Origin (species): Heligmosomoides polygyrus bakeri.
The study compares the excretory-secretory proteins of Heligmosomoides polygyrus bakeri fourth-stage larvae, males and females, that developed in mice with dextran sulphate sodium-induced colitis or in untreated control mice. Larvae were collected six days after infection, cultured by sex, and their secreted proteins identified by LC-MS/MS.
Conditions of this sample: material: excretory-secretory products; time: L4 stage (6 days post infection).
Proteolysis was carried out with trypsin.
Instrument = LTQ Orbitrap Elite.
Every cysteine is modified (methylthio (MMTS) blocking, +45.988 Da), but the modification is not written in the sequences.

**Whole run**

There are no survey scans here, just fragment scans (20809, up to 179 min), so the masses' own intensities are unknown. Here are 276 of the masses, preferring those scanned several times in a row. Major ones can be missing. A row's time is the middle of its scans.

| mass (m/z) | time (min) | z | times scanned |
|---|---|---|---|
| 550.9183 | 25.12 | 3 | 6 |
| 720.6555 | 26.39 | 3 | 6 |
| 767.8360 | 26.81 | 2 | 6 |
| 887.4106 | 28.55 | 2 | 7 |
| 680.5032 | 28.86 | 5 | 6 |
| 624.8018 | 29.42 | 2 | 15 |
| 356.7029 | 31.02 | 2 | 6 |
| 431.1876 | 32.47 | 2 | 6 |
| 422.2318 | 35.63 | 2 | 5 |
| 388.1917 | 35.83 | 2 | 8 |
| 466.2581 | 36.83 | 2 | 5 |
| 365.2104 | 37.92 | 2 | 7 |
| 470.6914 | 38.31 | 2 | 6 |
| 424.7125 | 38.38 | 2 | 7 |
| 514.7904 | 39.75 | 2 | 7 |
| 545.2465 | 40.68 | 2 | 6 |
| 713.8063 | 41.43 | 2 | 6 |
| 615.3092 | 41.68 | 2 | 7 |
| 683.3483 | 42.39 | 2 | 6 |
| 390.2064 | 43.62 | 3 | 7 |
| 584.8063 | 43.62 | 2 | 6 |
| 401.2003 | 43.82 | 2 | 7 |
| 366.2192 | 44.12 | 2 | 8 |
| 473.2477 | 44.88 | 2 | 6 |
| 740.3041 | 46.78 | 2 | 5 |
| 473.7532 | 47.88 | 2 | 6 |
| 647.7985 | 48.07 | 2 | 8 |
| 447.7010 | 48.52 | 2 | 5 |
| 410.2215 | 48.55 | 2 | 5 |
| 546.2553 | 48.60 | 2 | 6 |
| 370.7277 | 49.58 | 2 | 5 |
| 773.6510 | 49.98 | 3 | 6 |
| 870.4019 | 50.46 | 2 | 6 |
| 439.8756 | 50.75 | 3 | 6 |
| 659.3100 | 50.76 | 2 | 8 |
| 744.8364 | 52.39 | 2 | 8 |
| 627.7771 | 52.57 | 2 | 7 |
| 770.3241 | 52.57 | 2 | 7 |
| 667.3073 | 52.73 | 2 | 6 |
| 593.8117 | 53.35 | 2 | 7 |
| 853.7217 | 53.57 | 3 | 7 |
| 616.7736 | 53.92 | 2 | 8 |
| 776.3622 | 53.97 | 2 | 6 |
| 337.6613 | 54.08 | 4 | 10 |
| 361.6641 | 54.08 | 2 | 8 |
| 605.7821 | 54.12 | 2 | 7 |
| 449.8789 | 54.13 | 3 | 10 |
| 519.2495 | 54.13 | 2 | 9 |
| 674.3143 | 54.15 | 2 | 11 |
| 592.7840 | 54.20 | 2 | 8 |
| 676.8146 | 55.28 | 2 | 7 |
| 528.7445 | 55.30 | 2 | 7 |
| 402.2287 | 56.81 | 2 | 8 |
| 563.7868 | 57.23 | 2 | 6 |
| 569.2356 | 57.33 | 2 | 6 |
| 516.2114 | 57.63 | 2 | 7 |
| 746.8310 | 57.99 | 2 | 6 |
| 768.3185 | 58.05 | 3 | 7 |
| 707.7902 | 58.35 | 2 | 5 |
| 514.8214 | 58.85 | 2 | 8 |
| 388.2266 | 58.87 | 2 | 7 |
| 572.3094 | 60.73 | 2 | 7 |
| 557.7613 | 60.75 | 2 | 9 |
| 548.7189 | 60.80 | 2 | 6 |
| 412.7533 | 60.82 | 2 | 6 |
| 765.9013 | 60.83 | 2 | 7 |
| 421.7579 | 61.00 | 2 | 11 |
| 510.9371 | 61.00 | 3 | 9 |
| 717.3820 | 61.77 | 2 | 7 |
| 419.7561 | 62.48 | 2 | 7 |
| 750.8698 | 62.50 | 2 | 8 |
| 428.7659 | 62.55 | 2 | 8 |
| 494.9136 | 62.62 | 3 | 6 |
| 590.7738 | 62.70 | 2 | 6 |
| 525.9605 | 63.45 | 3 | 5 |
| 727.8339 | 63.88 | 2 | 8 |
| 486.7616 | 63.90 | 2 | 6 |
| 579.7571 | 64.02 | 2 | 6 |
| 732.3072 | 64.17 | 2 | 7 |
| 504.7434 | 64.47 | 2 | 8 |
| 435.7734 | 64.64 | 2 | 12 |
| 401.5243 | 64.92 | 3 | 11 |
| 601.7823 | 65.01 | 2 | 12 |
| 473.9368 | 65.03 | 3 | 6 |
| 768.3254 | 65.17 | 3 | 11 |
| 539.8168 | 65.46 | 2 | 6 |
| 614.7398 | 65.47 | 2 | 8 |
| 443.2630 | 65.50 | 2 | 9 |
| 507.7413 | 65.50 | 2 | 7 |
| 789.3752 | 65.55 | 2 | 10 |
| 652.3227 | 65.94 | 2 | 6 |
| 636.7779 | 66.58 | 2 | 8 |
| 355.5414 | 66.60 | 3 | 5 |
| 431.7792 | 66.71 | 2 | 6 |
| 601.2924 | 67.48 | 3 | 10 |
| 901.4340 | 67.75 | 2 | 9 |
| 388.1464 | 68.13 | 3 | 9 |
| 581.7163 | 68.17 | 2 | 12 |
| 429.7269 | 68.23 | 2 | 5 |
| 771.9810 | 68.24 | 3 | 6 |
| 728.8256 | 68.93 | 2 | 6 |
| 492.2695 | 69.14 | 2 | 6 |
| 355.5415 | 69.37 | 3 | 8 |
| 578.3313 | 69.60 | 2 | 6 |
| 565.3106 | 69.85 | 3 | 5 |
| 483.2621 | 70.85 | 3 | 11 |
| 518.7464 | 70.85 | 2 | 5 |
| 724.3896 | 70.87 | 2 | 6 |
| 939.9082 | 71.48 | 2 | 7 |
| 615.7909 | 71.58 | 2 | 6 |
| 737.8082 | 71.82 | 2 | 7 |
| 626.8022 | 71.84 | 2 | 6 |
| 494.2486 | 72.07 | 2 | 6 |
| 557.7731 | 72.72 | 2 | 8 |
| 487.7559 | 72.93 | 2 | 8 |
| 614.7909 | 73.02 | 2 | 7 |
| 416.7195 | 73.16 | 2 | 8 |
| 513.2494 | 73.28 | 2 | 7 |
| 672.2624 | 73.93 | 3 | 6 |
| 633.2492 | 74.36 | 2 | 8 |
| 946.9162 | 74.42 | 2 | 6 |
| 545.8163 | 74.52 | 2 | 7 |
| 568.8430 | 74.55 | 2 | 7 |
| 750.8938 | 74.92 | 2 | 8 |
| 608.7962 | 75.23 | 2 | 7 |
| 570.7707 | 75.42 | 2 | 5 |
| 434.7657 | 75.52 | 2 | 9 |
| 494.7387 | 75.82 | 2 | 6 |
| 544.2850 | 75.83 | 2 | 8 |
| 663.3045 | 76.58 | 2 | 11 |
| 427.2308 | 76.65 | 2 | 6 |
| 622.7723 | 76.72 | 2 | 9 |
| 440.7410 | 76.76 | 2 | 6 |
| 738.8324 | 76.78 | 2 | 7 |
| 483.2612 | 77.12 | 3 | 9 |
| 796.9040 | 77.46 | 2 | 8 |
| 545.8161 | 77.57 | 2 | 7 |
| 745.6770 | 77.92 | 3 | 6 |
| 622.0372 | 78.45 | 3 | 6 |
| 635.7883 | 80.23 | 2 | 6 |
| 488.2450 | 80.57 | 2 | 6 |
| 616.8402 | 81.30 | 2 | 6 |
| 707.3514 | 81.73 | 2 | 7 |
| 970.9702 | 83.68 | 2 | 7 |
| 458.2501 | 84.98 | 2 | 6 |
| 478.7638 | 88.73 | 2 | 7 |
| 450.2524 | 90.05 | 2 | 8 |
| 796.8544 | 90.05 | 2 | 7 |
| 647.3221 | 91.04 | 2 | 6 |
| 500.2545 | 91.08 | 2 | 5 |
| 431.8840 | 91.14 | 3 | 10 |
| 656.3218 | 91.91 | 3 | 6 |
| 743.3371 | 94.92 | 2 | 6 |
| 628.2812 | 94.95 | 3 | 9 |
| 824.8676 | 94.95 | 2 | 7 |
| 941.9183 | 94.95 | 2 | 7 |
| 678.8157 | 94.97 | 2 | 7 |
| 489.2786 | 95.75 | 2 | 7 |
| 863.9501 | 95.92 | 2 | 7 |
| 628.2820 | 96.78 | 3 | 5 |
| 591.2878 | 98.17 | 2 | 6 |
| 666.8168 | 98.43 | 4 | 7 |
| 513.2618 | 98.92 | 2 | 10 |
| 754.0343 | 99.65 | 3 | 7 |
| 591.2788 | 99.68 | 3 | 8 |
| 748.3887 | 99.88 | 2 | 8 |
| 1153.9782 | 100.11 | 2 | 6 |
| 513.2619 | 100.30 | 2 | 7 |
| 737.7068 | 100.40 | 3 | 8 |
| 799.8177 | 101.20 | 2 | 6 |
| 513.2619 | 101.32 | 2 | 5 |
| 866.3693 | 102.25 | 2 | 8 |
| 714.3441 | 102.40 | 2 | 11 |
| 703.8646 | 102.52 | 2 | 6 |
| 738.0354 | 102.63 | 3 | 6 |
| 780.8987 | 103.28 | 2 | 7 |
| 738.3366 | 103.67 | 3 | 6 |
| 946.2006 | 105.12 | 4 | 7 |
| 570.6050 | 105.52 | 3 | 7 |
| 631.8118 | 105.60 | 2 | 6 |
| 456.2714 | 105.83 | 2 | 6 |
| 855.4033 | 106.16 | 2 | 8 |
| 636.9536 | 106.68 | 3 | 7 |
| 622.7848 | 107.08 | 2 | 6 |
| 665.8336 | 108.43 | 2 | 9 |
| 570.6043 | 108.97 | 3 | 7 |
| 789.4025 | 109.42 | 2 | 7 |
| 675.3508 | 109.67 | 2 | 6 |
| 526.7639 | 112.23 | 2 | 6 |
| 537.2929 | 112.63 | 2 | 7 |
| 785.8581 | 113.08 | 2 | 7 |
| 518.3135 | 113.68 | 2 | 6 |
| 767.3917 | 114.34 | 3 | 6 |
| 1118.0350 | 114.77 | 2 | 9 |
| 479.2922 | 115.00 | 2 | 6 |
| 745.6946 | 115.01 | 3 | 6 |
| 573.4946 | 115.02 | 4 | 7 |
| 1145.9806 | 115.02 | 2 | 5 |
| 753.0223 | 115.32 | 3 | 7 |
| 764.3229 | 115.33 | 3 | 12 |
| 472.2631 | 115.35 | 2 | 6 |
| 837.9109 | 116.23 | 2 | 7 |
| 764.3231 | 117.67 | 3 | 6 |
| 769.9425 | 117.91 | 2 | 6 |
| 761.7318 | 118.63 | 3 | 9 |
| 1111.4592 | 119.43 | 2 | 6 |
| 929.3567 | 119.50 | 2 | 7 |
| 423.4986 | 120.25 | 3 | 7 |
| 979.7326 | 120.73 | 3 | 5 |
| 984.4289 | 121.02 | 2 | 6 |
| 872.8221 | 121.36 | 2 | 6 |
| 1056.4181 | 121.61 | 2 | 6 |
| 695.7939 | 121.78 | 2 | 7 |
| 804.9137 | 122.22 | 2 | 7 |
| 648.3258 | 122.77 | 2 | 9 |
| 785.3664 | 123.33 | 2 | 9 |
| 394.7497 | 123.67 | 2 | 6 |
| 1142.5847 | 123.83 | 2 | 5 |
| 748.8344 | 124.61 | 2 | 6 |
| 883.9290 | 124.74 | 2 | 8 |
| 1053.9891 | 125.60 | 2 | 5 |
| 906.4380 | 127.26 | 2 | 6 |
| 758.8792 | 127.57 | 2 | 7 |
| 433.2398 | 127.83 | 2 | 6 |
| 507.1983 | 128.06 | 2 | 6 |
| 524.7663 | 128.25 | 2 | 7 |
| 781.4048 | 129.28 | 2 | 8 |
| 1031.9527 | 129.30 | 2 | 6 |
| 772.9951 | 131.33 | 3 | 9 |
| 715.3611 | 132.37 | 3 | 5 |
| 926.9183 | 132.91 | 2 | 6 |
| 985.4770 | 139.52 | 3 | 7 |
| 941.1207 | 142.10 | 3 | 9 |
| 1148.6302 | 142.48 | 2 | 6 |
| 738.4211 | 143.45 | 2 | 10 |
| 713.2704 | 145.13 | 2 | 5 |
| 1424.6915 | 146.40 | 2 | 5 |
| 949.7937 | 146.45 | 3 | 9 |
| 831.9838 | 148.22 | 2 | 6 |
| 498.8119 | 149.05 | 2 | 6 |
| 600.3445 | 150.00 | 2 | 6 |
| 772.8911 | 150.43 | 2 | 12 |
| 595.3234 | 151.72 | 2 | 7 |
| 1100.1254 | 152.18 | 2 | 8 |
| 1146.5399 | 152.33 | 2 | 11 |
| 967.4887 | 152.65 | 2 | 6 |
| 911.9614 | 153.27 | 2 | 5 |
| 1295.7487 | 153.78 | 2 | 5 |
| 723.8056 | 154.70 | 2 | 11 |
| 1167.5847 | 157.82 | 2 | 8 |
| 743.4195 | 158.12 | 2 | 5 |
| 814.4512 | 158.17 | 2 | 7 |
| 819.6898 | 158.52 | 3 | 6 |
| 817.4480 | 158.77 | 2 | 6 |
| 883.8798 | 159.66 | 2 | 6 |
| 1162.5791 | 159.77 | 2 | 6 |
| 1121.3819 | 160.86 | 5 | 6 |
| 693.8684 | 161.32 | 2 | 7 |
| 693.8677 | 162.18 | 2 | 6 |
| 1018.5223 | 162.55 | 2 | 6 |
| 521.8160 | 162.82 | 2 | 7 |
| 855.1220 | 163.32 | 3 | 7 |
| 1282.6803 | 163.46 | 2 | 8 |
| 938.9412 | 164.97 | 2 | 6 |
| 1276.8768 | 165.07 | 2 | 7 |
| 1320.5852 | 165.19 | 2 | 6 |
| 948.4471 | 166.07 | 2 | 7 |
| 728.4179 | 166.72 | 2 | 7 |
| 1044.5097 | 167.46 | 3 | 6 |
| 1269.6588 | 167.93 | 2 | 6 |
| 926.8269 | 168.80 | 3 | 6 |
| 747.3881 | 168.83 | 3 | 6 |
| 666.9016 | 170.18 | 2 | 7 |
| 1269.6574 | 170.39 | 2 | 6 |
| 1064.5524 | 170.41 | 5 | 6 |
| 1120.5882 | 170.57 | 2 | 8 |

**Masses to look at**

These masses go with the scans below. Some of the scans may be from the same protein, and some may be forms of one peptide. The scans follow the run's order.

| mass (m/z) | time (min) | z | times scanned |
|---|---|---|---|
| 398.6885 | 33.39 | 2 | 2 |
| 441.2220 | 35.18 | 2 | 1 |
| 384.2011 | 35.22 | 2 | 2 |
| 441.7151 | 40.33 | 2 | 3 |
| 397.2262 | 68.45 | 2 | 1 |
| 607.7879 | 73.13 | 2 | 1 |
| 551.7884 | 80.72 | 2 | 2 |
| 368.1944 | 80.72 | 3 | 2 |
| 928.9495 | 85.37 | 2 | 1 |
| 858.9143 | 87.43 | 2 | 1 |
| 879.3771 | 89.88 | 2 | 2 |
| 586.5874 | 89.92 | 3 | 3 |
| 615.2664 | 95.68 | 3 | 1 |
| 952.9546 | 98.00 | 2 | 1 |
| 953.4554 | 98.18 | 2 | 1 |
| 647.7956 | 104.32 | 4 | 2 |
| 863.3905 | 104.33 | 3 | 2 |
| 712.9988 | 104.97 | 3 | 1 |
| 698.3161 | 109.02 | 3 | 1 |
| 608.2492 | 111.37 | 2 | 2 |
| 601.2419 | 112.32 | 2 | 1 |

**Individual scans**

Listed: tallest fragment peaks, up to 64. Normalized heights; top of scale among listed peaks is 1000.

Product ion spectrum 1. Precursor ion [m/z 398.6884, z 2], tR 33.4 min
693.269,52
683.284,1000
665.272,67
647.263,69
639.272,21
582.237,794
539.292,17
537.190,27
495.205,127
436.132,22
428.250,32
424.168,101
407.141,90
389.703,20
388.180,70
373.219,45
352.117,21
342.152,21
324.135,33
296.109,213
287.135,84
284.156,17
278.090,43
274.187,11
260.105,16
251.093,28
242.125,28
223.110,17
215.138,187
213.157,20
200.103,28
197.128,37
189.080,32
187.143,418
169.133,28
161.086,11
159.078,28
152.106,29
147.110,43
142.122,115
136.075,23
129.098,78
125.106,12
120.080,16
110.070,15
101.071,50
Annotated peaks:
| m/z | ion |
|---|---|
| 296.109 | y2 |
| 424.168 | y3 |
| 495.205 | y4 |
| 582.237 | y5 |
| 683.284 | y6 |
| 215.138 | b2 |
| 407.141 | y3-17 |
| 665.272 | y6-18 |
| 197.128 | b2-18 |
| 187.143 | a2 |
| 159.078 | SA internal |
| 200.103 | AQ internal |
| 287.135 | SAQ internal |
| 388.180 | TSAQ internal |
| 436.132 | SAQC internal |
| 101.071 | immonium Q |
Leading candidate: ITSAQCK
Confidence in the match: 0.99

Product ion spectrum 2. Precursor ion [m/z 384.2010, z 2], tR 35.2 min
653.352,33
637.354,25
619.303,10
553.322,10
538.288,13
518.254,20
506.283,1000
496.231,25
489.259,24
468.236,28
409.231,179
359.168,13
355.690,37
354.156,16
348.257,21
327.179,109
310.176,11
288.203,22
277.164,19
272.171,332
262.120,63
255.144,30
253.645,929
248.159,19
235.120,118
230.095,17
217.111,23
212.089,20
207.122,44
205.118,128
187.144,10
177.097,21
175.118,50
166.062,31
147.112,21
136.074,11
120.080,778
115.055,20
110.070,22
Annotated peaks:
| m/z | ion |
|---|---|
| 175.118 | y1 |
| 272.171 | y2 |
| 409.231 | y3 |
| 506.283 | y4 |
| 253.645 | y4^2 |
| 653.352 | y5 |
| 327.179 | y5^2 |
| 355.690 | y6^2 |
| 262.120 | b3 |
| 359.168 | b4 |
| 496.231 | b5 |
| 255.144 | y2-17 |
| 489.259 | y4-17 |
| 468.236 | a5 |
| 207.122 | PH-28 internal |
| 235.120 | PH internal |
| 110.070 | immonium H |
| 120.080 | immonium F |
Leading candidate: GGFPHPR
Confidence in the match: 0.99

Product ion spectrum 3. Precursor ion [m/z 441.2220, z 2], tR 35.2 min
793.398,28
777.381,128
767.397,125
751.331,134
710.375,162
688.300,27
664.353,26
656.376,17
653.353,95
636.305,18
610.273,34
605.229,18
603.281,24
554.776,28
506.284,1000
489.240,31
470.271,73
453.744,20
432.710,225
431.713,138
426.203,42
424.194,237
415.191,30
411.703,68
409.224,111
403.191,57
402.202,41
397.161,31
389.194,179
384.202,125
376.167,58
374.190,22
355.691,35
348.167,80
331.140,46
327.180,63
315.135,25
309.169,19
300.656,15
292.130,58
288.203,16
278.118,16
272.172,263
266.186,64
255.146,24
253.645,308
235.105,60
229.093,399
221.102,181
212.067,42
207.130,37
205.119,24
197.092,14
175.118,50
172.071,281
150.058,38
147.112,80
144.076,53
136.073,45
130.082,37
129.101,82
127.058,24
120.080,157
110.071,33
Relative to scan 2, this peptide measures about 114.04 Da heavier. Shared peaks include that scan's y1, y2, y4, y4^2, y5, y5^2 and y6^2. Moved by the same mass: that scan's b5 to 610.273 (b6 here).
Annotated peaks:
| m/z | ion |
|---|---|
| 175.118 | y1 |
| 272.172 | y2 |
| 506.284 | y4 |
| 253.645 | y4^2 |
| 653.353 | y5 |
| 327.180 | y5^2 |
| 710.375 | y6 |
| 355.691 | y6^2 |
| 767.397 | y7 |
| 384.202 | y7^2 |
| 172.071 | b2 |
| 229.093 | b3 |
| 610.273 | b6 |
| 255.146 | y2-17 |
| 212.067 | b3-17 |
| 144.076 | a2 |
| 432.710 | precursor-17^2 |
| 110.071 | immonium H |
| 120.080 | immonium F |
Leading candidate: NGGFPHPR
Confidence in the match: 0.99

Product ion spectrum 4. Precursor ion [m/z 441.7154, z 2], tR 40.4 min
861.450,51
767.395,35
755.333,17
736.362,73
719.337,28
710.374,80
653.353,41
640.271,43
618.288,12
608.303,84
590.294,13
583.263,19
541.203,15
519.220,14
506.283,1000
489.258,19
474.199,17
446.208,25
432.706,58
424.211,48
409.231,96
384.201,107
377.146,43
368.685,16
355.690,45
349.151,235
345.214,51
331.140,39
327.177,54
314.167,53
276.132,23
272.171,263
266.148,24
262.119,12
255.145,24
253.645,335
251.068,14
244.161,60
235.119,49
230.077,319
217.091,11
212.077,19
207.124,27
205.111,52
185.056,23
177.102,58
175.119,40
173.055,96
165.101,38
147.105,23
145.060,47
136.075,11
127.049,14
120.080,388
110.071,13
Compared with scan 3, the neutral mass is about 0.99 Da heavier. Recurring here: scan 3's y4, y4^2, y5, y5^2, y6, y6^2, y7 and y7^2. Moved by the same mass: scan 3's b2 to 173.055, b3 to 230.077.
Annotated peaks:
| m/z | ion |
|---|---|
| 175.119 | y1 |
| 272.171 | y2 |
| 409.231 | y3 |
| 506.283 | y4 |
| 253.645 | y4^2 |
| 653.353 | y5 |
| 327.177 | y5^2 |
| 710.374 | y6 |
| 355.690 | y6^2 |
| 767.395 | y7 |
| 384.201 | y7^2 |
| 173.055 | b2 |
| 230.077 | b3 |
| 377.146 | b4 |
| 474.199 | b5 |
| 255.145 | y2-17 |
| 489.258 | y4-17 |
| 145.060 | a2 |
| 349.151 | a4 |
| 432.706 | precursor-18^2 |
| 207.124 | PH-28 internal |
| 235.119 | PH internal |
| 262.119 | GGF internal |
| 110.071 | immonium H |
| 120.080 | immonium F |
Leading candidate: N(deam)GGFPHPR
Confidence in the match: 0.99

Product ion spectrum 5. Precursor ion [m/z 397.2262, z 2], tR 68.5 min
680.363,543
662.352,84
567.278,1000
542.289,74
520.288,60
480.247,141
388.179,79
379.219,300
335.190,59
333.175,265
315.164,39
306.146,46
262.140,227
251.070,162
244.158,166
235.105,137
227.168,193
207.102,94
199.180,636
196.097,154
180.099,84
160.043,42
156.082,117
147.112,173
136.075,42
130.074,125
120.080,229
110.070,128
Annotated peaks:
| m/z | ion |
|---|---|
| 147.112 | y1 |
| 262.140 | y2 |
| 333.175 | y3 |
| 480.247 | y4 |
| 567.278 | y5 |
| 680.363 | y6 |
| 315.164 | y3-18 |
| 662.352 | y6-18 |
| 199.180 | a2 |
| 306.146 | SFA internal |
| 120.080 | immonium F |
Leading candidate: ILSFADK
Confidence in the match: 0.99

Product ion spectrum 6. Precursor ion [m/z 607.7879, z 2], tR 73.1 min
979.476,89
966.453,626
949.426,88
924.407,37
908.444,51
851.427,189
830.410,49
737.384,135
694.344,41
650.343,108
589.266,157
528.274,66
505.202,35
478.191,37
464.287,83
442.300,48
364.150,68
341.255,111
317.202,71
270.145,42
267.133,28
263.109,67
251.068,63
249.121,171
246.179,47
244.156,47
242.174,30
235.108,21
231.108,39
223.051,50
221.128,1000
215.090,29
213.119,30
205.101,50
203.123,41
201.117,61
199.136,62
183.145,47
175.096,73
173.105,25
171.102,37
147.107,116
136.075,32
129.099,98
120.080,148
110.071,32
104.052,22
Annotated peaks:
| m/z | ion |
|---|---|
| 246.179 | y2 |
| 464.287 | y4 |
| 650.343 | y6 |
| 737.384 | y7 |
| 851.427 | y8 |
| 966.453 | y9 |
| 249.121 | b2 |
| 364.150 | b3 |
| 478.191 | b4 |
| 949.426 | y9-17 |
| 231.108 | b2-18 |
| 221.128 | a2 |
| 120.080 | immonium F |
Leading candidate: TFDNSADFAVK
Confidence in the match: 0.99

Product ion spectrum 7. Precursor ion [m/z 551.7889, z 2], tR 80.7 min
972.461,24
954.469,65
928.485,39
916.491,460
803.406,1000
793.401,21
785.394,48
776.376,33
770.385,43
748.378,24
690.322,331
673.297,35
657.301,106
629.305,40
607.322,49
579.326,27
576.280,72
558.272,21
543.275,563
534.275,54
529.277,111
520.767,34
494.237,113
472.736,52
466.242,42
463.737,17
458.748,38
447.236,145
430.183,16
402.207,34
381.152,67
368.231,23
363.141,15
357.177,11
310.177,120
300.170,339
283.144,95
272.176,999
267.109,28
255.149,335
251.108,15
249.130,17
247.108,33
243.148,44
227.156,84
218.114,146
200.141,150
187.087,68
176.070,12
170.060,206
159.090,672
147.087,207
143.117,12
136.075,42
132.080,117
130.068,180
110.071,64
Annotated peaks:
| m/z | ion |
|---|---|
| 310.177 | y2 |
| 447.236 | y3 |
| 576.280 | y4 |
| 690.322 | y5 |
| 803.406 | y6 |
| 402.207 | y6^2 |
| 916.491 | y7 |
| 458.748 | y7^2 |
| 300.170 | b2 |
| 793.401 | b6 |
| 558.272 | y4-18 |
| 673.297 | y5-17 |
| 785.394 | y6-18 |
| 776.376 | b6-17 |
| 272.176 | a2 |
| 543.275 | precursor-17^2 |
| 267.109 | EH internal |
| 357.177 | INE internal |
| 363.141 | NEH-18 internal |
| 381.152 | NEH internal |
| 494.237 | INEH internal |
| 110.071 | immonium H |
| 136.075 | immonium Y |
| 159.090 | immonium W |
Leading candidate: WLINEHYK
Confidence in the match: 0.99

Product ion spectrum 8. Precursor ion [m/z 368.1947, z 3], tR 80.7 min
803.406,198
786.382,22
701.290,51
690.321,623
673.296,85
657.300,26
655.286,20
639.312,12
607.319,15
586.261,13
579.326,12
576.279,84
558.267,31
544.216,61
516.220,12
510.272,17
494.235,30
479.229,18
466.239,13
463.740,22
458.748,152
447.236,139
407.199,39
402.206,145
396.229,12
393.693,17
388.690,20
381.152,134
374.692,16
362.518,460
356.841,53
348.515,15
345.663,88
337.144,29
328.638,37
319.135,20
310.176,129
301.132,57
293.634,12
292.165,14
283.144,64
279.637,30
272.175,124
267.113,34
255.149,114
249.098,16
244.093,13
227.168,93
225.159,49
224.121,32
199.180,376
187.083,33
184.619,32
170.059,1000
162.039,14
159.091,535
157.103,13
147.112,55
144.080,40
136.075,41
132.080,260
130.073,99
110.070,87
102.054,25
Same neutral mass as scan 7, in a different charge state and at about the same time. The peaks in common include that scan's y2, y3, y4, y5, y6, y6^2 and y7^2.
Annotated peaks:
| m/z | ion |
|---|---|
| 147.112 | y1 |
| 310.176 | y2 |
| 447.236 | y3 |
| 224.121 | y3^2 |
| 576.279 | y4 |
| 690.321 | y5 |
| 345.663 | y5^2 |
| 803.406 | y6 |
| 402.206 | y6^2 |
| 458.748 | y7^2 |
| 292.165 | y2-18 |
| 558.267 | y4-18 |
| 279.637 | y4-18^2 |
| 673.296 | y5-17 |
| 786.382 | y6-17 |
| 393.693 | y6-17^2 |
| 510.272 | b4-17 |
| 639.312 | b5-17 |
| 388.690 | b6-17^2 |
| 272.175 | a2 |
| 362.518 | precursor-17^3 |
| 244.093 | NE internal |
| 301.132 | HY internal |
| 381.152 | NEH internal |
| 494.235 | INEH internal |
| 544.216 | NEHY internal |
| 102.054 | immonium E |
| 110.070 | immonium H |
| 136.075 | immonium Y |
| 159.091 | immonium W |
Leading candidate: WLINEHYK
Confidence in the match: 0.99

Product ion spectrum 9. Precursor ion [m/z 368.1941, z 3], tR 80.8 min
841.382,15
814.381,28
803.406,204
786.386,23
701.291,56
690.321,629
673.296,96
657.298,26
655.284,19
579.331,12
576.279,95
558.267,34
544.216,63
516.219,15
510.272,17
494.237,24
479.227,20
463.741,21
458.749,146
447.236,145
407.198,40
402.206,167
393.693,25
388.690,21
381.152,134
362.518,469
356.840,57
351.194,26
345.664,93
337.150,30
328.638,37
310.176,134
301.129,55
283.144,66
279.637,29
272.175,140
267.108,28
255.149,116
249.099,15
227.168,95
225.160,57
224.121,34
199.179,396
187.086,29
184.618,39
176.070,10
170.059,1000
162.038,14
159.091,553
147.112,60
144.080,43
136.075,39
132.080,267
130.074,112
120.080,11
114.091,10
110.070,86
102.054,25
Same precursor as scan 8 and at about the same time. Recurring here: scan 8's y3, y3^2, y4, y5, y5^2, y6, y6^2 and y7^2.
Annotated peaks:
| m/z | ion |
|---|---|
| 147.112 | y1 |
| 310.176 | y2 |
| 447.236 | y3 |
| 224.121 | y3^2 |
| 576.279 | y4 |
| 690.321 | y5 |
| 345.664 | y5^2 |
| 803.406 | y6 |
| 402.206 | y6^2 |
| 458.749 | y7^2 |
| 558.267 | y4-18 |
| 279.637 | y4-18^2 |
| 673.296 | y5-17 |
| 337.150 | y5-17^2 |
| 786.386 | y6-17 |
| 393.693 | y6-17^2 |
| 510.272 | b4-17 |
| 388.690 | b6-17^2 |
| 272.175 | a2 |
| 362.518 | precursor-17^3 |
| 249.099 | EH-18 internal |
| 267.108 | EH internal |
| 301.129 | HY internal |
| 381.152 | NEH internal |
| 494.237 | INEH internal |
| 544.216 | NEHY internal |
| 102.054 | immonium E |
| 110.070 | immonium H |
| 136.075 | immonium Y |
| 159.091 | immonium W |
Leading candidate: WLINEHYK
Confidence in the match: 0.99

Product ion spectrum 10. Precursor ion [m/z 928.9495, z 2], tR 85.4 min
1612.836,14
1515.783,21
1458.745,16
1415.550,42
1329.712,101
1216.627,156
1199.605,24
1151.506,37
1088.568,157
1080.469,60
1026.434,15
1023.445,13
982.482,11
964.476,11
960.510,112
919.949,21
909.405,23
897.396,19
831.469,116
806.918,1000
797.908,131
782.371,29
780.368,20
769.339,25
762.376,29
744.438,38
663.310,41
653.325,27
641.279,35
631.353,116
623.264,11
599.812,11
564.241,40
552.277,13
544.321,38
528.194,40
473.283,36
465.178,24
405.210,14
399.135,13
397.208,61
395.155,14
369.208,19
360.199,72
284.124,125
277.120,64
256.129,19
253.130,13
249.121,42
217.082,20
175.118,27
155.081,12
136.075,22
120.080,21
Annotated peaks:
| m/z | ion |
|---|---|
| 175.118 | y1 |
| 360.199 | y3 |
| 473.283 | y4 |
| 544.321 | y5 |
| 631.353 | y6 |
| 744.438 | y7 |
| 831.469 | y8 |
| 960.510 | y9 |
| 1088.568 | y10 |
| 1216.627 | y11 |
| 1329.712 | y12 |
| 1458.745 | y13 |
| 1515.783 | y14 |
| 1612.836 | y15 |
| 806.918 | y15^2 |
| 528.194 | b5 |
| 641.279 | b6 |
| 769.339 | b7 |
| 897.396 | b8 |
| 1026.434 | b9 |
| 1199.605 | y11-17 |
| 599.812 | y11-18^2 |
| 797.908 | y15-18^2 |
| 623.264 | b6-18 |
| 217.082 | a2 |
| 919.949 | precursor-18^2 |
| 155.081 | PG internal |
| 284.124 | EPG internal |
| 397.208 | PGEL internal |
| 653.325 | PGELQQ internal |
Leading candidate: DEPGELQQESISAINAR
Confidence in the match: 0.99

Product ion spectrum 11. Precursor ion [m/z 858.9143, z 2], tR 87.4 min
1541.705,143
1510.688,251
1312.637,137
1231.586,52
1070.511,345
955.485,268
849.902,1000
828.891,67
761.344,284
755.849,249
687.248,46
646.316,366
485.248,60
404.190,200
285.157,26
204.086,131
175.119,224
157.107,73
Annotated peaks:
| m/z | ion |
|---|---|
| 175.119 | y1 |
| 404.190 | y4 |
| 646.316 | y6 |
| 761.344 | y7 |
| 1231.586 | y11 |
| 485.248 | b4 |
| 955.485 | b8 |
| 1070.511 | b9 |
| 1312.637 | b11 |
| 1541.705 | b14 |
| 157.107 | y1-18 |
| 849.902 | precursor-17^2 |
Leading candidate: RQAEEIIDDIEGGDR at M+1
Confidence in the match: 0.90

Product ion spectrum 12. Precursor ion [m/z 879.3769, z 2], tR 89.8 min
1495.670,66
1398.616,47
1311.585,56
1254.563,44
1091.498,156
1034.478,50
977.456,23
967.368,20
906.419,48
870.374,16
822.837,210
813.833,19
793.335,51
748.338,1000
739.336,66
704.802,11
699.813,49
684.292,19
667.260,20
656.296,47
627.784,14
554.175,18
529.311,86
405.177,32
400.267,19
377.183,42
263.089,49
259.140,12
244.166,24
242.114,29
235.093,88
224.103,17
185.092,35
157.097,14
Annotated peaks:
| m/z | ion |
|---|---|
| 244.166 | y2 |
| 400.267 | y3 |
| 529.311 | y4 |
| 793.335 | y6 |
| 906.419 | y7 |
| 977.456 | y8 |
| 1034.478 | y9 |
| 1091.498 | y10 |
| 1254.563 | y11 |
| 627.784 | y11^2 |
| 1311.585 | y12 |
| 656.296 | y12^2 |
| 1398.616 | y13 |
| 699.813 | y13^2 |
| 1495.670 | y14 |
| 748.338 | y14^2 |
| 822.837 | y15^2 |
| 263.089 | b2 |
| 667.260 | b6 |
| 739.336 | y14-18^2 |
| 813.833 | y15-18^2 |
| 235.093 | a2 |
| 870.374 | precursor-18^2 |
| 157.097 | PS-28 internal |
| 185.092 | PS internal |
| 224.103 | PSG-18 internal |
| 242.114 | PSG internal |
| 405.177 | PSGY internal |
Leading candidate: ICPSGYGGALCDERPK
Confidence in the match: 0.99

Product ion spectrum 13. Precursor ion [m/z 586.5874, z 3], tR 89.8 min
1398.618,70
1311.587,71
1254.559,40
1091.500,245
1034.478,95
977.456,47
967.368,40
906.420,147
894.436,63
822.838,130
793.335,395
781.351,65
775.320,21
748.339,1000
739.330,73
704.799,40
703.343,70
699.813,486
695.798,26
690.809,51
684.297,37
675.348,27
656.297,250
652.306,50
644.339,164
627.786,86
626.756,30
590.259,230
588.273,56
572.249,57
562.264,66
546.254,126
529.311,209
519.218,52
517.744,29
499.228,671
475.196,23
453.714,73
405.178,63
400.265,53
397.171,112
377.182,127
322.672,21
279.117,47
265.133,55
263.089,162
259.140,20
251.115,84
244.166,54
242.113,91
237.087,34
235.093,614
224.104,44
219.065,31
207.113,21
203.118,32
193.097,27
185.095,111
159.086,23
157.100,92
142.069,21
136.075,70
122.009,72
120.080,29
Same neutral mass as scan 12, at another charge and at about the same time. Recurring here: scan 12's y11, y11^2, y12, y12^2, y13, y13^2, y14^2 and y15^2.
Annotated peaks:
| m/z | ion |
|---|---|
| 244.166 | y2 |
| 400.265 | y3 |
| 529.311 | y4 |
| 644.339 | y5 |
| 322.672 | y5^2 |
| 793.335 | y6 |
| 397.171 | y6^2 |
| 906.420 | y7 |
| 453.714 | y7^2 |
| 977.456 | y8 |
| 1034.478 | y9 |
| 517.744 | y9^2 |
| 1091.500 | y10 |
| 546.254 | y10^2 |
| 1254.559 | y11 |
| 627.786 | y11^2 |
| 1311.587 | y12 |
| 656.297 | y12^2 |
| 1398.618 | y13 |
| 699.813 | y13^2 |
| 748.339 | y14^2 |
| 499.228 | y14^3 |
| 822.838 | y15^2 |
| 263.089 | b2 |
| 775.320 | y6-18 |
| 690.809 | y13-18^2 |
| 739.330 | y14-18^2 |
| 235.093 | a2 |
| 224.104 | PSG-18 internal |
| 242.113 | PSG internal |
| 405.178 | PSGY internal |
| 519.218 | PSGYGG internal |
| 136.075 | immonium Y |
Leading candidate: ICPSGYGGALCDERPK
Confidence in the match: 0.99

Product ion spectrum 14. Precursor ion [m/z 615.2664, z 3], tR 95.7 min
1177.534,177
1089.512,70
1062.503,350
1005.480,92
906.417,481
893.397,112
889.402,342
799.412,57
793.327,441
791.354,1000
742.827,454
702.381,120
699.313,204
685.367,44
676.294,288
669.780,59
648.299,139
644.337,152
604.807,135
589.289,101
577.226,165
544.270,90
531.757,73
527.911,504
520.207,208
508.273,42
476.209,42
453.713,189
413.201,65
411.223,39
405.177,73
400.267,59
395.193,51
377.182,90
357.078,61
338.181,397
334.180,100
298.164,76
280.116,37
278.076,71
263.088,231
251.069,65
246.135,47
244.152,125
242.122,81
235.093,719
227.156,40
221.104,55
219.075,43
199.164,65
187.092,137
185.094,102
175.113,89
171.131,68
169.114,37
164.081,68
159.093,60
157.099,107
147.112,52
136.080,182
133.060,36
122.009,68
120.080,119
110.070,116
Annotated peaks:
| m/z | ion |
|---|---|
| 147.112 | y1 |
| 400.267 | y3 |
| 644.337 | y5 |
| 793.327 | y6 |
| 906.417 | y7 |
| 453.713 | y7^2 |
| 1005.480 | y8 |
| 1062.503 | y9 |
| 531.757 | y9^2 |
| 1177.534 | y10 |
| 699.313 | y12^2 |
| 742.827 | y13^2 |
| 791.354 | y14^2 |
| 263.088 | b2 |
| 235.093 | a2 |
| 157.099 | GV internal |
| 405.177 | PSGY internal |
| 520.207 | PSGYD internal |
| 577.226 | PSGYDG internal |
Leading candidate: ICPSGYDGVLCDERPK
Confidence in the match: 0.99

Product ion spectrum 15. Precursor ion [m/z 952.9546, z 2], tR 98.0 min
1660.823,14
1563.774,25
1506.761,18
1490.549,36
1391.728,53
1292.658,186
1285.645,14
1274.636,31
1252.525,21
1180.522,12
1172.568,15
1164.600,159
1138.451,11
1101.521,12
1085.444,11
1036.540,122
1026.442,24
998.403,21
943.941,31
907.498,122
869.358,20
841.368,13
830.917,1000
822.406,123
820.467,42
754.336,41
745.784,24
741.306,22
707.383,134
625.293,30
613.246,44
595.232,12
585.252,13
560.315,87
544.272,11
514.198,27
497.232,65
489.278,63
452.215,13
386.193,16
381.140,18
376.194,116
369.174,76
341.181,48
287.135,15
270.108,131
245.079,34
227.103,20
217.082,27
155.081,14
Annotated peaks:
| m/z | ion |
|---|---|
| 376.194 | y3 |
| 489.278 | y4 |
| 560.315 | y5 |
| 707.383 | y6 |
| 820.467 | y7 |
| 907.498 | y8 |
| 1036.540 | y9 |
| 1164.600 | y10 |
| 1292.658 | y11 |
| 1391.728 | y12 |
| 1506.761 | y13 |
| 1563.774 | y14 |
| 1660.823 | y15 |
| 830.917 | y15^2 |
| 245.079 | b2 |
| 613.246 | b6 |
| 741.306 | b7 |
| 869.358 | b8 |
| 998.403 | b9 |
| 1085.444 | b10 |
| 1274.636 | y11-18 |
| 822.406 | y15-17^2 |
| 381.140 | b4-18 |
| 595.232 | b6-18 |
| 217.082 | a2 |
| 585.252 | a6 |
| 841.368 | a8 |
| 943.941 | precursor-18^2 |
| 155.081 | PG internal |
| 227.103 | EP internal |
| 270.108 | PGD internal |
| 369.174 | PGDV internal |
| 497.232 | PGDVQ internal |
| 625.293 | PGDVQQ internal |
Leading candidate: DEPGDVQQESIFAINSR
Confidence in the match: 0.99

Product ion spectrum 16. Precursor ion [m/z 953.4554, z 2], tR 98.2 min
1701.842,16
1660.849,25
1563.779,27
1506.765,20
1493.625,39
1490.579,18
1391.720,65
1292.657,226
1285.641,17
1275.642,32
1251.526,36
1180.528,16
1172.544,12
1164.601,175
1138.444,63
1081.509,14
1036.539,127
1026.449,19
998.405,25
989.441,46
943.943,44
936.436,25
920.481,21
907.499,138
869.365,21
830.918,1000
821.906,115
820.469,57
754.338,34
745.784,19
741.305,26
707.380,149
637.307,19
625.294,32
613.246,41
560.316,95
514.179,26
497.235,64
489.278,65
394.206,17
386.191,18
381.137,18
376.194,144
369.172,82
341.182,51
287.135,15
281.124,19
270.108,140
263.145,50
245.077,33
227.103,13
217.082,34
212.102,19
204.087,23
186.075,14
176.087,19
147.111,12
Annotated peaks:
| m/z | ion |
|---|---|
| 376.194 | y3 |
| 489.278 | y4 |
| 560.316 | y5 |
| 707.380 | y6 |
| 820.469 | y7 |
| 907.499 | y8 |
| 1036.539 | y9 |
| 1164.601 | y10 |
| 1292.657 | y11 |
| 1391.720 | y12 |
| 1506.765 | y13 |
| 1563.779 | y14 |
| 830.918 | y15^2 |
| 245.077 | b2 |
| 514.179 | b5 |
| 613.246 | b6 |
| 741.305 | b7 |
| 869.365 | b8 |
| 998.405 | b9 |
| 1275.642 | y11-17 |
| 821.906 | y15-18^2 |
| 381.137 | b4-18 |
| 217.082 | a2 |
| 943.943 | precursor-18^2 |
| 227.103 | EP internal |
| 270.108 | PGD internal |
| 497.235 | PGDVQ internal |
| 625.294 | PGDVQQ internal |
Leading candidate: DEPGDVQQESIFAINSR at M+1
Confidence in the match: 0.99

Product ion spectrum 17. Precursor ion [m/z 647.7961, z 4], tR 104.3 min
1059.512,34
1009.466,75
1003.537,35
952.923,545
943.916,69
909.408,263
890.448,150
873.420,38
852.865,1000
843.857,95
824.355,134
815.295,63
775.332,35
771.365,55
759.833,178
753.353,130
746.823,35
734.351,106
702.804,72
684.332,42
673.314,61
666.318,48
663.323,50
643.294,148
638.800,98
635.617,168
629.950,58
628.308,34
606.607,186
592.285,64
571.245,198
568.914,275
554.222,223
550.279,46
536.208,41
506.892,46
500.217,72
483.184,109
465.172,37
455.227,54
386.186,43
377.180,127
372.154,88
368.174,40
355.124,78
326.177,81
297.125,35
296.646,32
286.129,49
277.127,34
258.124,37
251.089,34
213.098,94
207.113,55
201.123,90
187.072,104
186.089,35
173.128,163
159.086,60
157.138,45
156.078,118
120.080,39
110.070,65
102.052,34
Annotated peaks:
| m/z | ion |
|---|---|
| 156.078 | y1 |
| 213.098 | y2 |
| 455.227 | y4 |
| 592.285 | y5 |
| 296.646 | y5^2 |
| 663.323 | y6 |
| 734.351 | y7 |
| 890.448 | y9 |
| 1003.537 | y10 |
| 628.308 | y12^2 |
| 702.804 | y13^2 |
| 759.833 | y14^2 |
| 506.892 | y14^3 |
| 824.355 | y15^2 |
| 852.865 | y16^2 |
| 568.914 | y16^3 |
| 909.408 | y17^2 |
| 606.607 | y17^3 |
| 952.923 | y18^2 |
| 635.617 | y18^3 |
| 1009.466 | y19^2 |
| 673.314 | y19^3 |
| 186.089 | b2 |
| 372.154 | b4 |
| 571.245 | b6 |
| 684.332 | b7 |
| 771.365 | b8 |
| 843.857 | y16-18^2 |
| 943.916 | y18-18^2 |
| 355.124 | b4-17 |
| 483.184 | b5-17 |
| 554.222 | b6-17 |
| 666.318 | b7-18 |
| 753.353 | b8-18 |
| 643.294 | precursor-18^4 |
| 173.128 | LS-28 internal |
| 187.072 | GE internal |
| 201.123 | LS internal |
| 110.070 | immonium H |
Leading candidate: QGGEQALSLGENCDHIGVAAHELGH
Confidence in the match: 0.99

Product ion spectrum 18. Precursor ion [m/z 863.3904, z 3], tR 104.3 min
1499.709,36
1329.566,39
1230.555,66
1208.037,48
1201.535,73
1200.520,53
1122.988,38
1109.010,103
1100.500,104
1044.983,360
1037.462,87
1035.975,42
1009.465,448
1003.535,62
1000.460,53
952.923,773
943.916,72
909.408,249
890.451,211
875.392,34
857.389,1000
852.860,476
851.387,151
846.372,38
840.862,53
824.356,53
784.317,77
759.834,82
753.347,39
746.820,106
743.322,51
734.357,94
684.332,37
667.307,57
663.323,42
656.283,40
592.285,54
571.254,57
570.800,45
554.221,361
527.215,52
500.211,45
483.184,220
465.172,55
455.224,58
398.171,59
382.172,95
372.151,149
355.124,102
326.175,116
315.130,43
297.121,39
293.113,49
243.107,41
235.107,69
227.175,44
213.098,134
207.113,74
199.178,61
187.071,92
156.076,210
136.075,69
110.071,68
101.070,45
Same neutral mass as scan 17, at another charge and at about the same time. The peaks in common include that scan's y9, y10, y14^2, y15^2, y16^2, y17^2, y18^2 and y19^2.
Annotated peaks:
| m/z | ion |
|---|---|
| 156.076 | y1 |
| 213.098 | y2 |
| 455.224 | y4 |
| 592.285 | y5 |
| 663.323 | y6 |
| 734.357 | y7 |
| 890.451 | y9 |
| 1003.535 | y10 |
| 570.800 | y11^2 |
| 759.834 | y14^2 |
| 824.356 | y15^2 |
| 852.860 | y16^2 |
| 909.408 | y17^2 |
| 952.923 | y18^2 |
| 1009.465 | y19^2 |
| 1044.983 | y20^2 |
| 1109.010 | y21^2 |
| 1230.555 | y24^2 |
| 243.107 | b3 |
| 372.151 | b4 |
| 500.211 | b5 |
| 571.254 | b6 |
| 684.332 | b7 |
| 943.916 | y18-18^2 |
| 1000.460 | y19-18^2 |
| 1035.975 | y20-18^2 |
| 1100.500 | y21-17^2 |
| 355.124 | b4-17 |
| 483.184 | b5-17 |
| 554.221 | b6-17 |
| 667.307 | b7-17 |
| 753.347 | b8-18 |
| 784.317 | b15-18^2 |
| 840.862 | b16-18^2 |
| 1122.988 | b22-18^2 |
| 1208.037 | b24-18^2 |
| 101.070 | a1 |
| 857.389 | precursor-18^3 |
| 187.071 | GE internal |
| 297.121 | GEQ-18 internal |
| 315.130 | GEQ internal |
| 110.071 | immonium H |
Leading candidate: QGGEQALSLGENCDHIGVAAHELGH
Confidence in the match: 0.99

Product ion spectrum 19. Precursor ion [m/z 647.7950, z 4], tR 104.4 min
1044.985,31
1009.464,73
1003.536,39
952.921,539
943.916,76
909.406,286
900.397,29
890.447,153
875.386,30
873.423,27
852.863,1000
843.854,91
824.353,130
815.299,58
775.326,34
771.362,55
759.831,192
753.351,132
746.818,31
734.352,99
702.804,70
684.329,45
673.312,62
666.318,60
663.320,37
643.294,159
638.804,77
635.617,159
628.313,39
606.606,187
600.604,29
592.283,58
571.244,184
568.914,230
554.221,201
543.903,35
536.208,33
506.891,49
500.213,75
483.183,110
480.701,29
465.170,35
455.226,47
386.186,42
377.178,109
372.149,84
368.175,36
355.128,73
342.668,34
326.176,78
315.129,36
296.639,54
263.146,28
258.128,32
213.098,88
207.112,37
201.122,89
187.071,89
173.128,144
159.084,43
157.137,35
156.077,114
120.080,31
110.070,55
Same neutral mass as scan 18, in a different charge state and at about the same time. Recurring here: that scan's y10, y14^2, y15^2, y16^2, y17^2, y18^2, y19^2 and y20^2.
Annotated peaks:
| m/z | ion |
|---|---|
| 156.077 | y1 |
| 213.098 | y2 |
| 455.226 | y4 |
| 592.283 | y5 |
| 663.320 | y6 |
| 734.352 | y7 |
| 890.447 | y9 |
| 1003.536 | y10 |
| 628.313 | y12^2 |
| 702.804 | y13^2 |
| 759.831 | y14^2 |
| 506.891 | y14^3 |
| 824.353 | y15^2 |
| 852.863 | y16^2 |
| 568.914 | y16^3 |
| 909.406 | y17^2 |
| 606.606 | y17^3 |
| 952.921 | y18^2 |
| 635.617 | y18^3 |
| 1009.464 | y19^2 |
| 673.312 | y19^3 |
| 1044.985 | y20^2 |
| 372.149 | b4 |
| 500.213 | b5 |
| 571.244 | b6 |
| 684.329 | b7 |
| 771.362 | b8 |
| 843.854 | y16-18^2 |
| 900.397 | y17-18^2 |
| 943.916 | y18-18^2 |
| 355.128 | b4-17 |
| 483.183 | b5-17 |
| 554.221 | b6-17 |
| 666.318 | b7-18 |
| 753.351 | b8-18 |
| 643.294 | precursor-18^4 |
| 173.128 | LS-28 internal |
| 187.071 | GE internal |
| 201.122 | LS internal |
| 315.129 | GEQ internal |
| 110.070 | immonium H |
Leading candidate: QGGEQALSLGENCDHIGVAAHELGH
Confidence in the match: 0.99

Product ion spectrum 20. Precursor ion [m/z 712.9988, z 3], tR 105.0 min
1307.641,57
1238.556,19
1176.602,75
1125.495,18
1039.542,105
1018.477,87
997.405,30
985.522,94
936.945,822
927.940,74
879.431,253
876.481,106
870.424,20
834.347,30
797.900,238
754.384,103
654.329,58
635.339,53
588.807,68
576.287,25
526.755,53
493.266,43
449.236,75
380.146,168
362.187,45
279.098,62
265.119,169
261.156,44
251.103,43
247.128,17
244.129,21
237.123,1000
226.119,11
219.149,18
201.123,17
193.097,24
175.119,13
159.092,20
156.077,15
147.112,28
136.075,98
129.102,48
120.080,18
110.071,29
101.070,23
Annotated peaks:
| m/z | ion |
|---|---|
| 147.112 | y1 |
| 261.156 | y2 |
| 449.236 | y4 |
| 635.339 | y6 |
| 876.481 | y9 |
| 1039.542 | y10 |
| 1176.602 | y11 |
| 588.807 | y11^2 |
| 1307.641 | y12 |
| 654.329 | y12^2 |
| 754.384 | y14^2 |
| 797.900 | y15^2 |
| 879.431 | y16^2 |
| 936.945 | y17^2 |
| 1018.477 | y18^2 |
| 265.119 | b2 |
| 380.146 | b3 |
| 129.102 | y1-18 |
| 244.129 | y2-17 |
| 870.424 | y16-18^2 |
| 927.940 | y17-18^2 |
| 237.123 | a2 |
| 201.123 | SI internal |
| 251.103 | YS internal |
| 279.098 | YD internal |
| 110.071 | immonium H |
| 136.075 | immonium Y |
Leading candidate: TYDYSSIMHYGALSVSTNK
Confidence in the match: 0.99

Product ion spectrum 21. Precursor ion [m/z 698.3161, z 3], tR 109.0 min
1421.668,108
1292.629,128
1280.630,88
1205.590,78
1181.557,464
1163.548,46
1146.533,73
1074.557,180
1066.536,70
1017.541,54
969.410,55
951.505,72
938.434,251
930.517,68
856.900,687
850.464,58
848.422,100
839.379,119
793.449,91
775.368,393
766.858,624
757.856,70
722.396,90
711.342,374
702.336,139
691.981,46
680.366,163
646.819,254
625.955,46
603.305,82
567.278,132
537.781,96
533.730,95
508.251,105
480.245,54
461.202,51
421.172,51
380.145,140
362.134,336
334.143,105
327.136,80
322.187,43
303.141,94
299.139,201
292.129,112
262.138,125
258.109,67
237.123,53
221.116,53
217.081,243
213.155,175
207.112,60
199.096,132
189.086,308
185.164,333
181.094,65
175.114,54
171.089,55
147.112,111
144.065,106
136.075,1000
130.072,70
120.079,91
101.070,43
Annotated peaks:
| m/z | ion |
|---|---|
| 147.112 | y1 |
| 262.138 | y2 |
| 480.245 | y4 |
| 567.278 | y5 |
| 680.366 | y6 |
| 793.449 | y7 |
| 930.517 | y8 |
| 1017.541 | y9 |
| 1074.557 | y10 |
| 537.781 | y10^2 |
| 1205.590 | y11 |
| 603.305 | y11^2 |
| 1292.629 | y12 |
| 646.819 | y12^2 |
| 1421.668 | y13 |
| 711.342 | y13^2 |
| 775.368 | y14^2 |
| 856.900 | y15^2 |
| 938.434 | y16^2 |
| 625.955 | y16^3 |
| 217.081 | b2 |
| 380.145 | b3 |
| 702.336 | y13-18^2 |
| 766.858 | y14-17^2 |
| 362.134 | b3-18 |
| 189.086 | a2 |
| 691.981 | precursor-18^3 |
| 258.109 | QE internal |
| 292.129 | YQ internal |
| 299.139 | YY-28 internal |
| 327.136 | YY internal |
| 421.172 | YQE internal |
| 101.070 | immonium Q |
| 120.079 | immonium F |
| 136.075 | immonium Y |
Leading candidate: DTYYQESMGSHILSFADK at M+1
Confidence in the match: 0.99

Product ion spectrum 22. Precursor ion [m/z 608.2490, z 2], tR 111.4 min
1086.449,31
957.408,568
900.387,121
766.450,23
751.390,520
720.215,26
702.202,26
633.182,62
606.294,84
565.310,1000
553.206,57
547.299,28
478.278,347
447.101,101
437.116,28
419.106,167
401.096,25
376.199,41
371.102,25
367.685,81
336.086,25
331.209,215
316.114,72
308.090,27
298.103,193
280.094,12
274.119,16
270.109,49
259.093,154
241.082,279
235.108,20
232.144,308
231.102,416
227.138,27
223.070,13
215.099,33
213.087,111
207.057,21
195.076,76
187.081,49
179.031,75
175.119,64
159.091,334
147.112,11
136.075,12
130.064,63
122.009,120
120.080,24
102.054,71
Annotated peaks:
| m/z | ion |
|---|---|
| 175.119 | y1 |
| 232.144 | y2 |
| 331.209 | y3 |
| 478.278 | y4 |
| 565.310 | y5 |
| 751.390 | y6 |
| 376.199 | y6^2 |
| 900.387 | y7 |
| 957.408 | y8 |
| 1086.449 | y9 |
| 259.093 | b2 |
| 316.114 | b3 |
| 547.299 | y5-18 |
| 367.685 | y6-17^2 |
| 241.082 | b2-18 |
| 298.103 | b3-18 |
| 447.101 | b4-18 |
| 633.182 | b5-18 |
| 720.215 | b6-18 |
| 102.054 | a1 |
| 235.108 | SF internal |
| 274.119 | WS internal |
| 308.090 | CW-28 internal |
| 336.086 | CW internal |
| 120.080 | immonium F |
| 159.091 | immonium W |
Leading candidate: EEGCWSFVGR
Confidence in the match: 0.99

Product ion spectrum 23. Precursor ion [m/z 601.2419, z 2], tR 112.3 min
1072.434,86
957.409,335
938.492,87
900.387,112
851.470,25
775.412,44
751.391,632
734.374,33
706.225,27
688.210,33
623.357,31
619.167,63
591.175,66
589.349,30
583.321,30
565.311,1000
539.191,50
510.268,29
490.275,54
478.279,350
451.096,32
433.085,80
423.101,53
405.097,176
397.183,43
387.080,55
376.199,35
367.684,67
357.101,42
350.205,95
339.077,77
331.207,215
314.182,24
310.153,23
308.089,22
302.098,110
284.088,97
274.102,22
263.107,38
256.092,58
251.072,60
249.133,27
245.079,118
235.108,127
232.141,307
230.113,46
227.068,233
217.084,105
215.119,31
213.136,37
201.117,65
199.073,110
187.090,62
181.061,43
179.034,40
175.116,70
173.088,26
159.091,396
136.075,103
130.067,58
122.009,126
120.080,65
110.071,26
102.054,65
Annotated peaks:
| m/z | ion |
|---|---|
| 232.141 | y2 |
| 331.207 | y3 |
| 478.279 | y4 |
| 565.311 | y5 |
| 751.391 | y6 |
| 376.199 | y6^2 |
| 900.387 | y7 |
| 957.409 | y8 |
| 1072.434 | y9 |
| 245.079 | b2 |
| 302.098 | b3 |
| 451.096 | b4 |
| 314.182 | y3-17 |
| 367.684 | y6-17^2 |
| 227.068 | b2-18 |
| 284.088 | b3-18 |
| 433.085 | b4-18 |
| 619.167 | b5-18 |
| 102.054 | a1 |
| 217.084 | a2 |
| 274.102 | a3 |
| 423.101 | a4 |
| 235.108 | SF internal |
| 120.080 | immonium F |
| 159.091 | immonium W |
Leading candidate: EDGCWSFVGR
Confidence in the match: 0.99

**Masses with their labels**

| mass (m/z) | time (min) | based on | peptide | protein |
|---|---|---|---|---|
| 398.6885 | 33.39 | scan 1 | ITSAQCK | Metalloendopeptidase (A0A183G4Z8) |
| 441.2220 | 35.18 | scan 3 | NGGFPHPR | Metalloendopeptidase (A0A183G4Z8) |
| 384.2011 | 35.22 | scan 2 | GGFPHPR | Metalloendopeptidase (A0A183G4Z8) |
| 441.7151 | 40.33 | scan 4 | N(deam)GGFPHPR | Metalloendopeptidase (A0A183G4Z8) |
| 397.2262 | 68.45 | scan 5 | ILSFADK | Metalloendopeptidase (A0A183G4Z8) |
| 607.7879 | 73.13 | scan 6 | TFDNSADFAVK | Metalloendopeptidase (A0A183G4Z8) |
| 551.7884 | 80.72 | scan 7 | WLINEHYK | Metalloendopeptidase (A0A183G4Z8) |
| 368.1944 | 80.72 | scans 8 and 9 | WLINEHYK | Metalloendopeptidase (A0A183G4Z8) |
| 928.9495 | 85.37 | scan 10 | DEPGELQQESISAINAR | Metalloendopeptidase (A0A183G4Z8) |
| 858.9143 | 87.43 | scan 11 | RQAEEIIDDIEGGDR at M+1 | Metalloendopeptidase (A0A183G4Z8) |
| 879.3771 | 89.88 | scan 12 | ICPSGYGGALCDERPK | Metalloendopeptidase (A0A183G4Z8) |
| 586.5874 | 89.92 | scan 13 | ICPSGYGGALCDERPK | Metalloendopeptidase (A0A183G4Z8) |
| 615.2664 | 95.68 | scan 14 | ICPSGYDGVLCDERPK | Metalloendopeptidase (A0A183G4Z8) |
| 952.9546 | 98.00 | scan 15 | DEPGDVQQESIFAINSR | Metalloendopeptidase (A0A183G4Z8) |
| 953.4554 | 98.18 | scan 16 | DEPGDVQQESIFAINSR at M+1 | Metalloendopeptidase (A0A183G4Z8) |
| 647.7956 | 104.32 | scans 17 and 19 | QGGEQALSLGENCDHIGVAAHELGH | Metalloendopeptidase (A0A183G4Z8) |
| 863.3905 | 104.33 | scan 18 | QGGEQALSLGENCDHIGVAAHELGH | Metalloendopeptidase (A0A183G4Z8) |
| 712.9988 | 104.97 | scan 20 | TYDYSSIMHYGALSVSTNK | Metalloendopeptidase (A0A183G4Z8) |
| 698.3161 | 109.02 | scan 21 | DTYYQESMGSHILSFADK at M+1 | Metalloendopeptidase (A0A183G4Z8) |
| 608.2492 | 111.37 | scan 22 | EEGCWSFVGR | Metalloendopeptidase (A0A183G4Z8) |
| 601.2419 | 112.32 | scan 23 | EDGCWSFVGR | Metalloendopeptidase (A0A183G4Z8) |

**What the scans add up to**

- Scans 1, 2, 3, 4, 5, 6, 7, 8, 9, 10, 11, 12, 13, 14, 15, 16, 17, 18, 19, 20, 21, 22 and 23: 16 peptides of Metalloendopeptidase (HPBE_LOCUS16642, A0A183G4Z8). These scans cover residues 94-110, 127-141, 164-174, 226-235, 306-324, 332-349, 372-379, 385-400, 484-500, 618-652, 742-749, 757-763 and 777-792 of its 874 residues.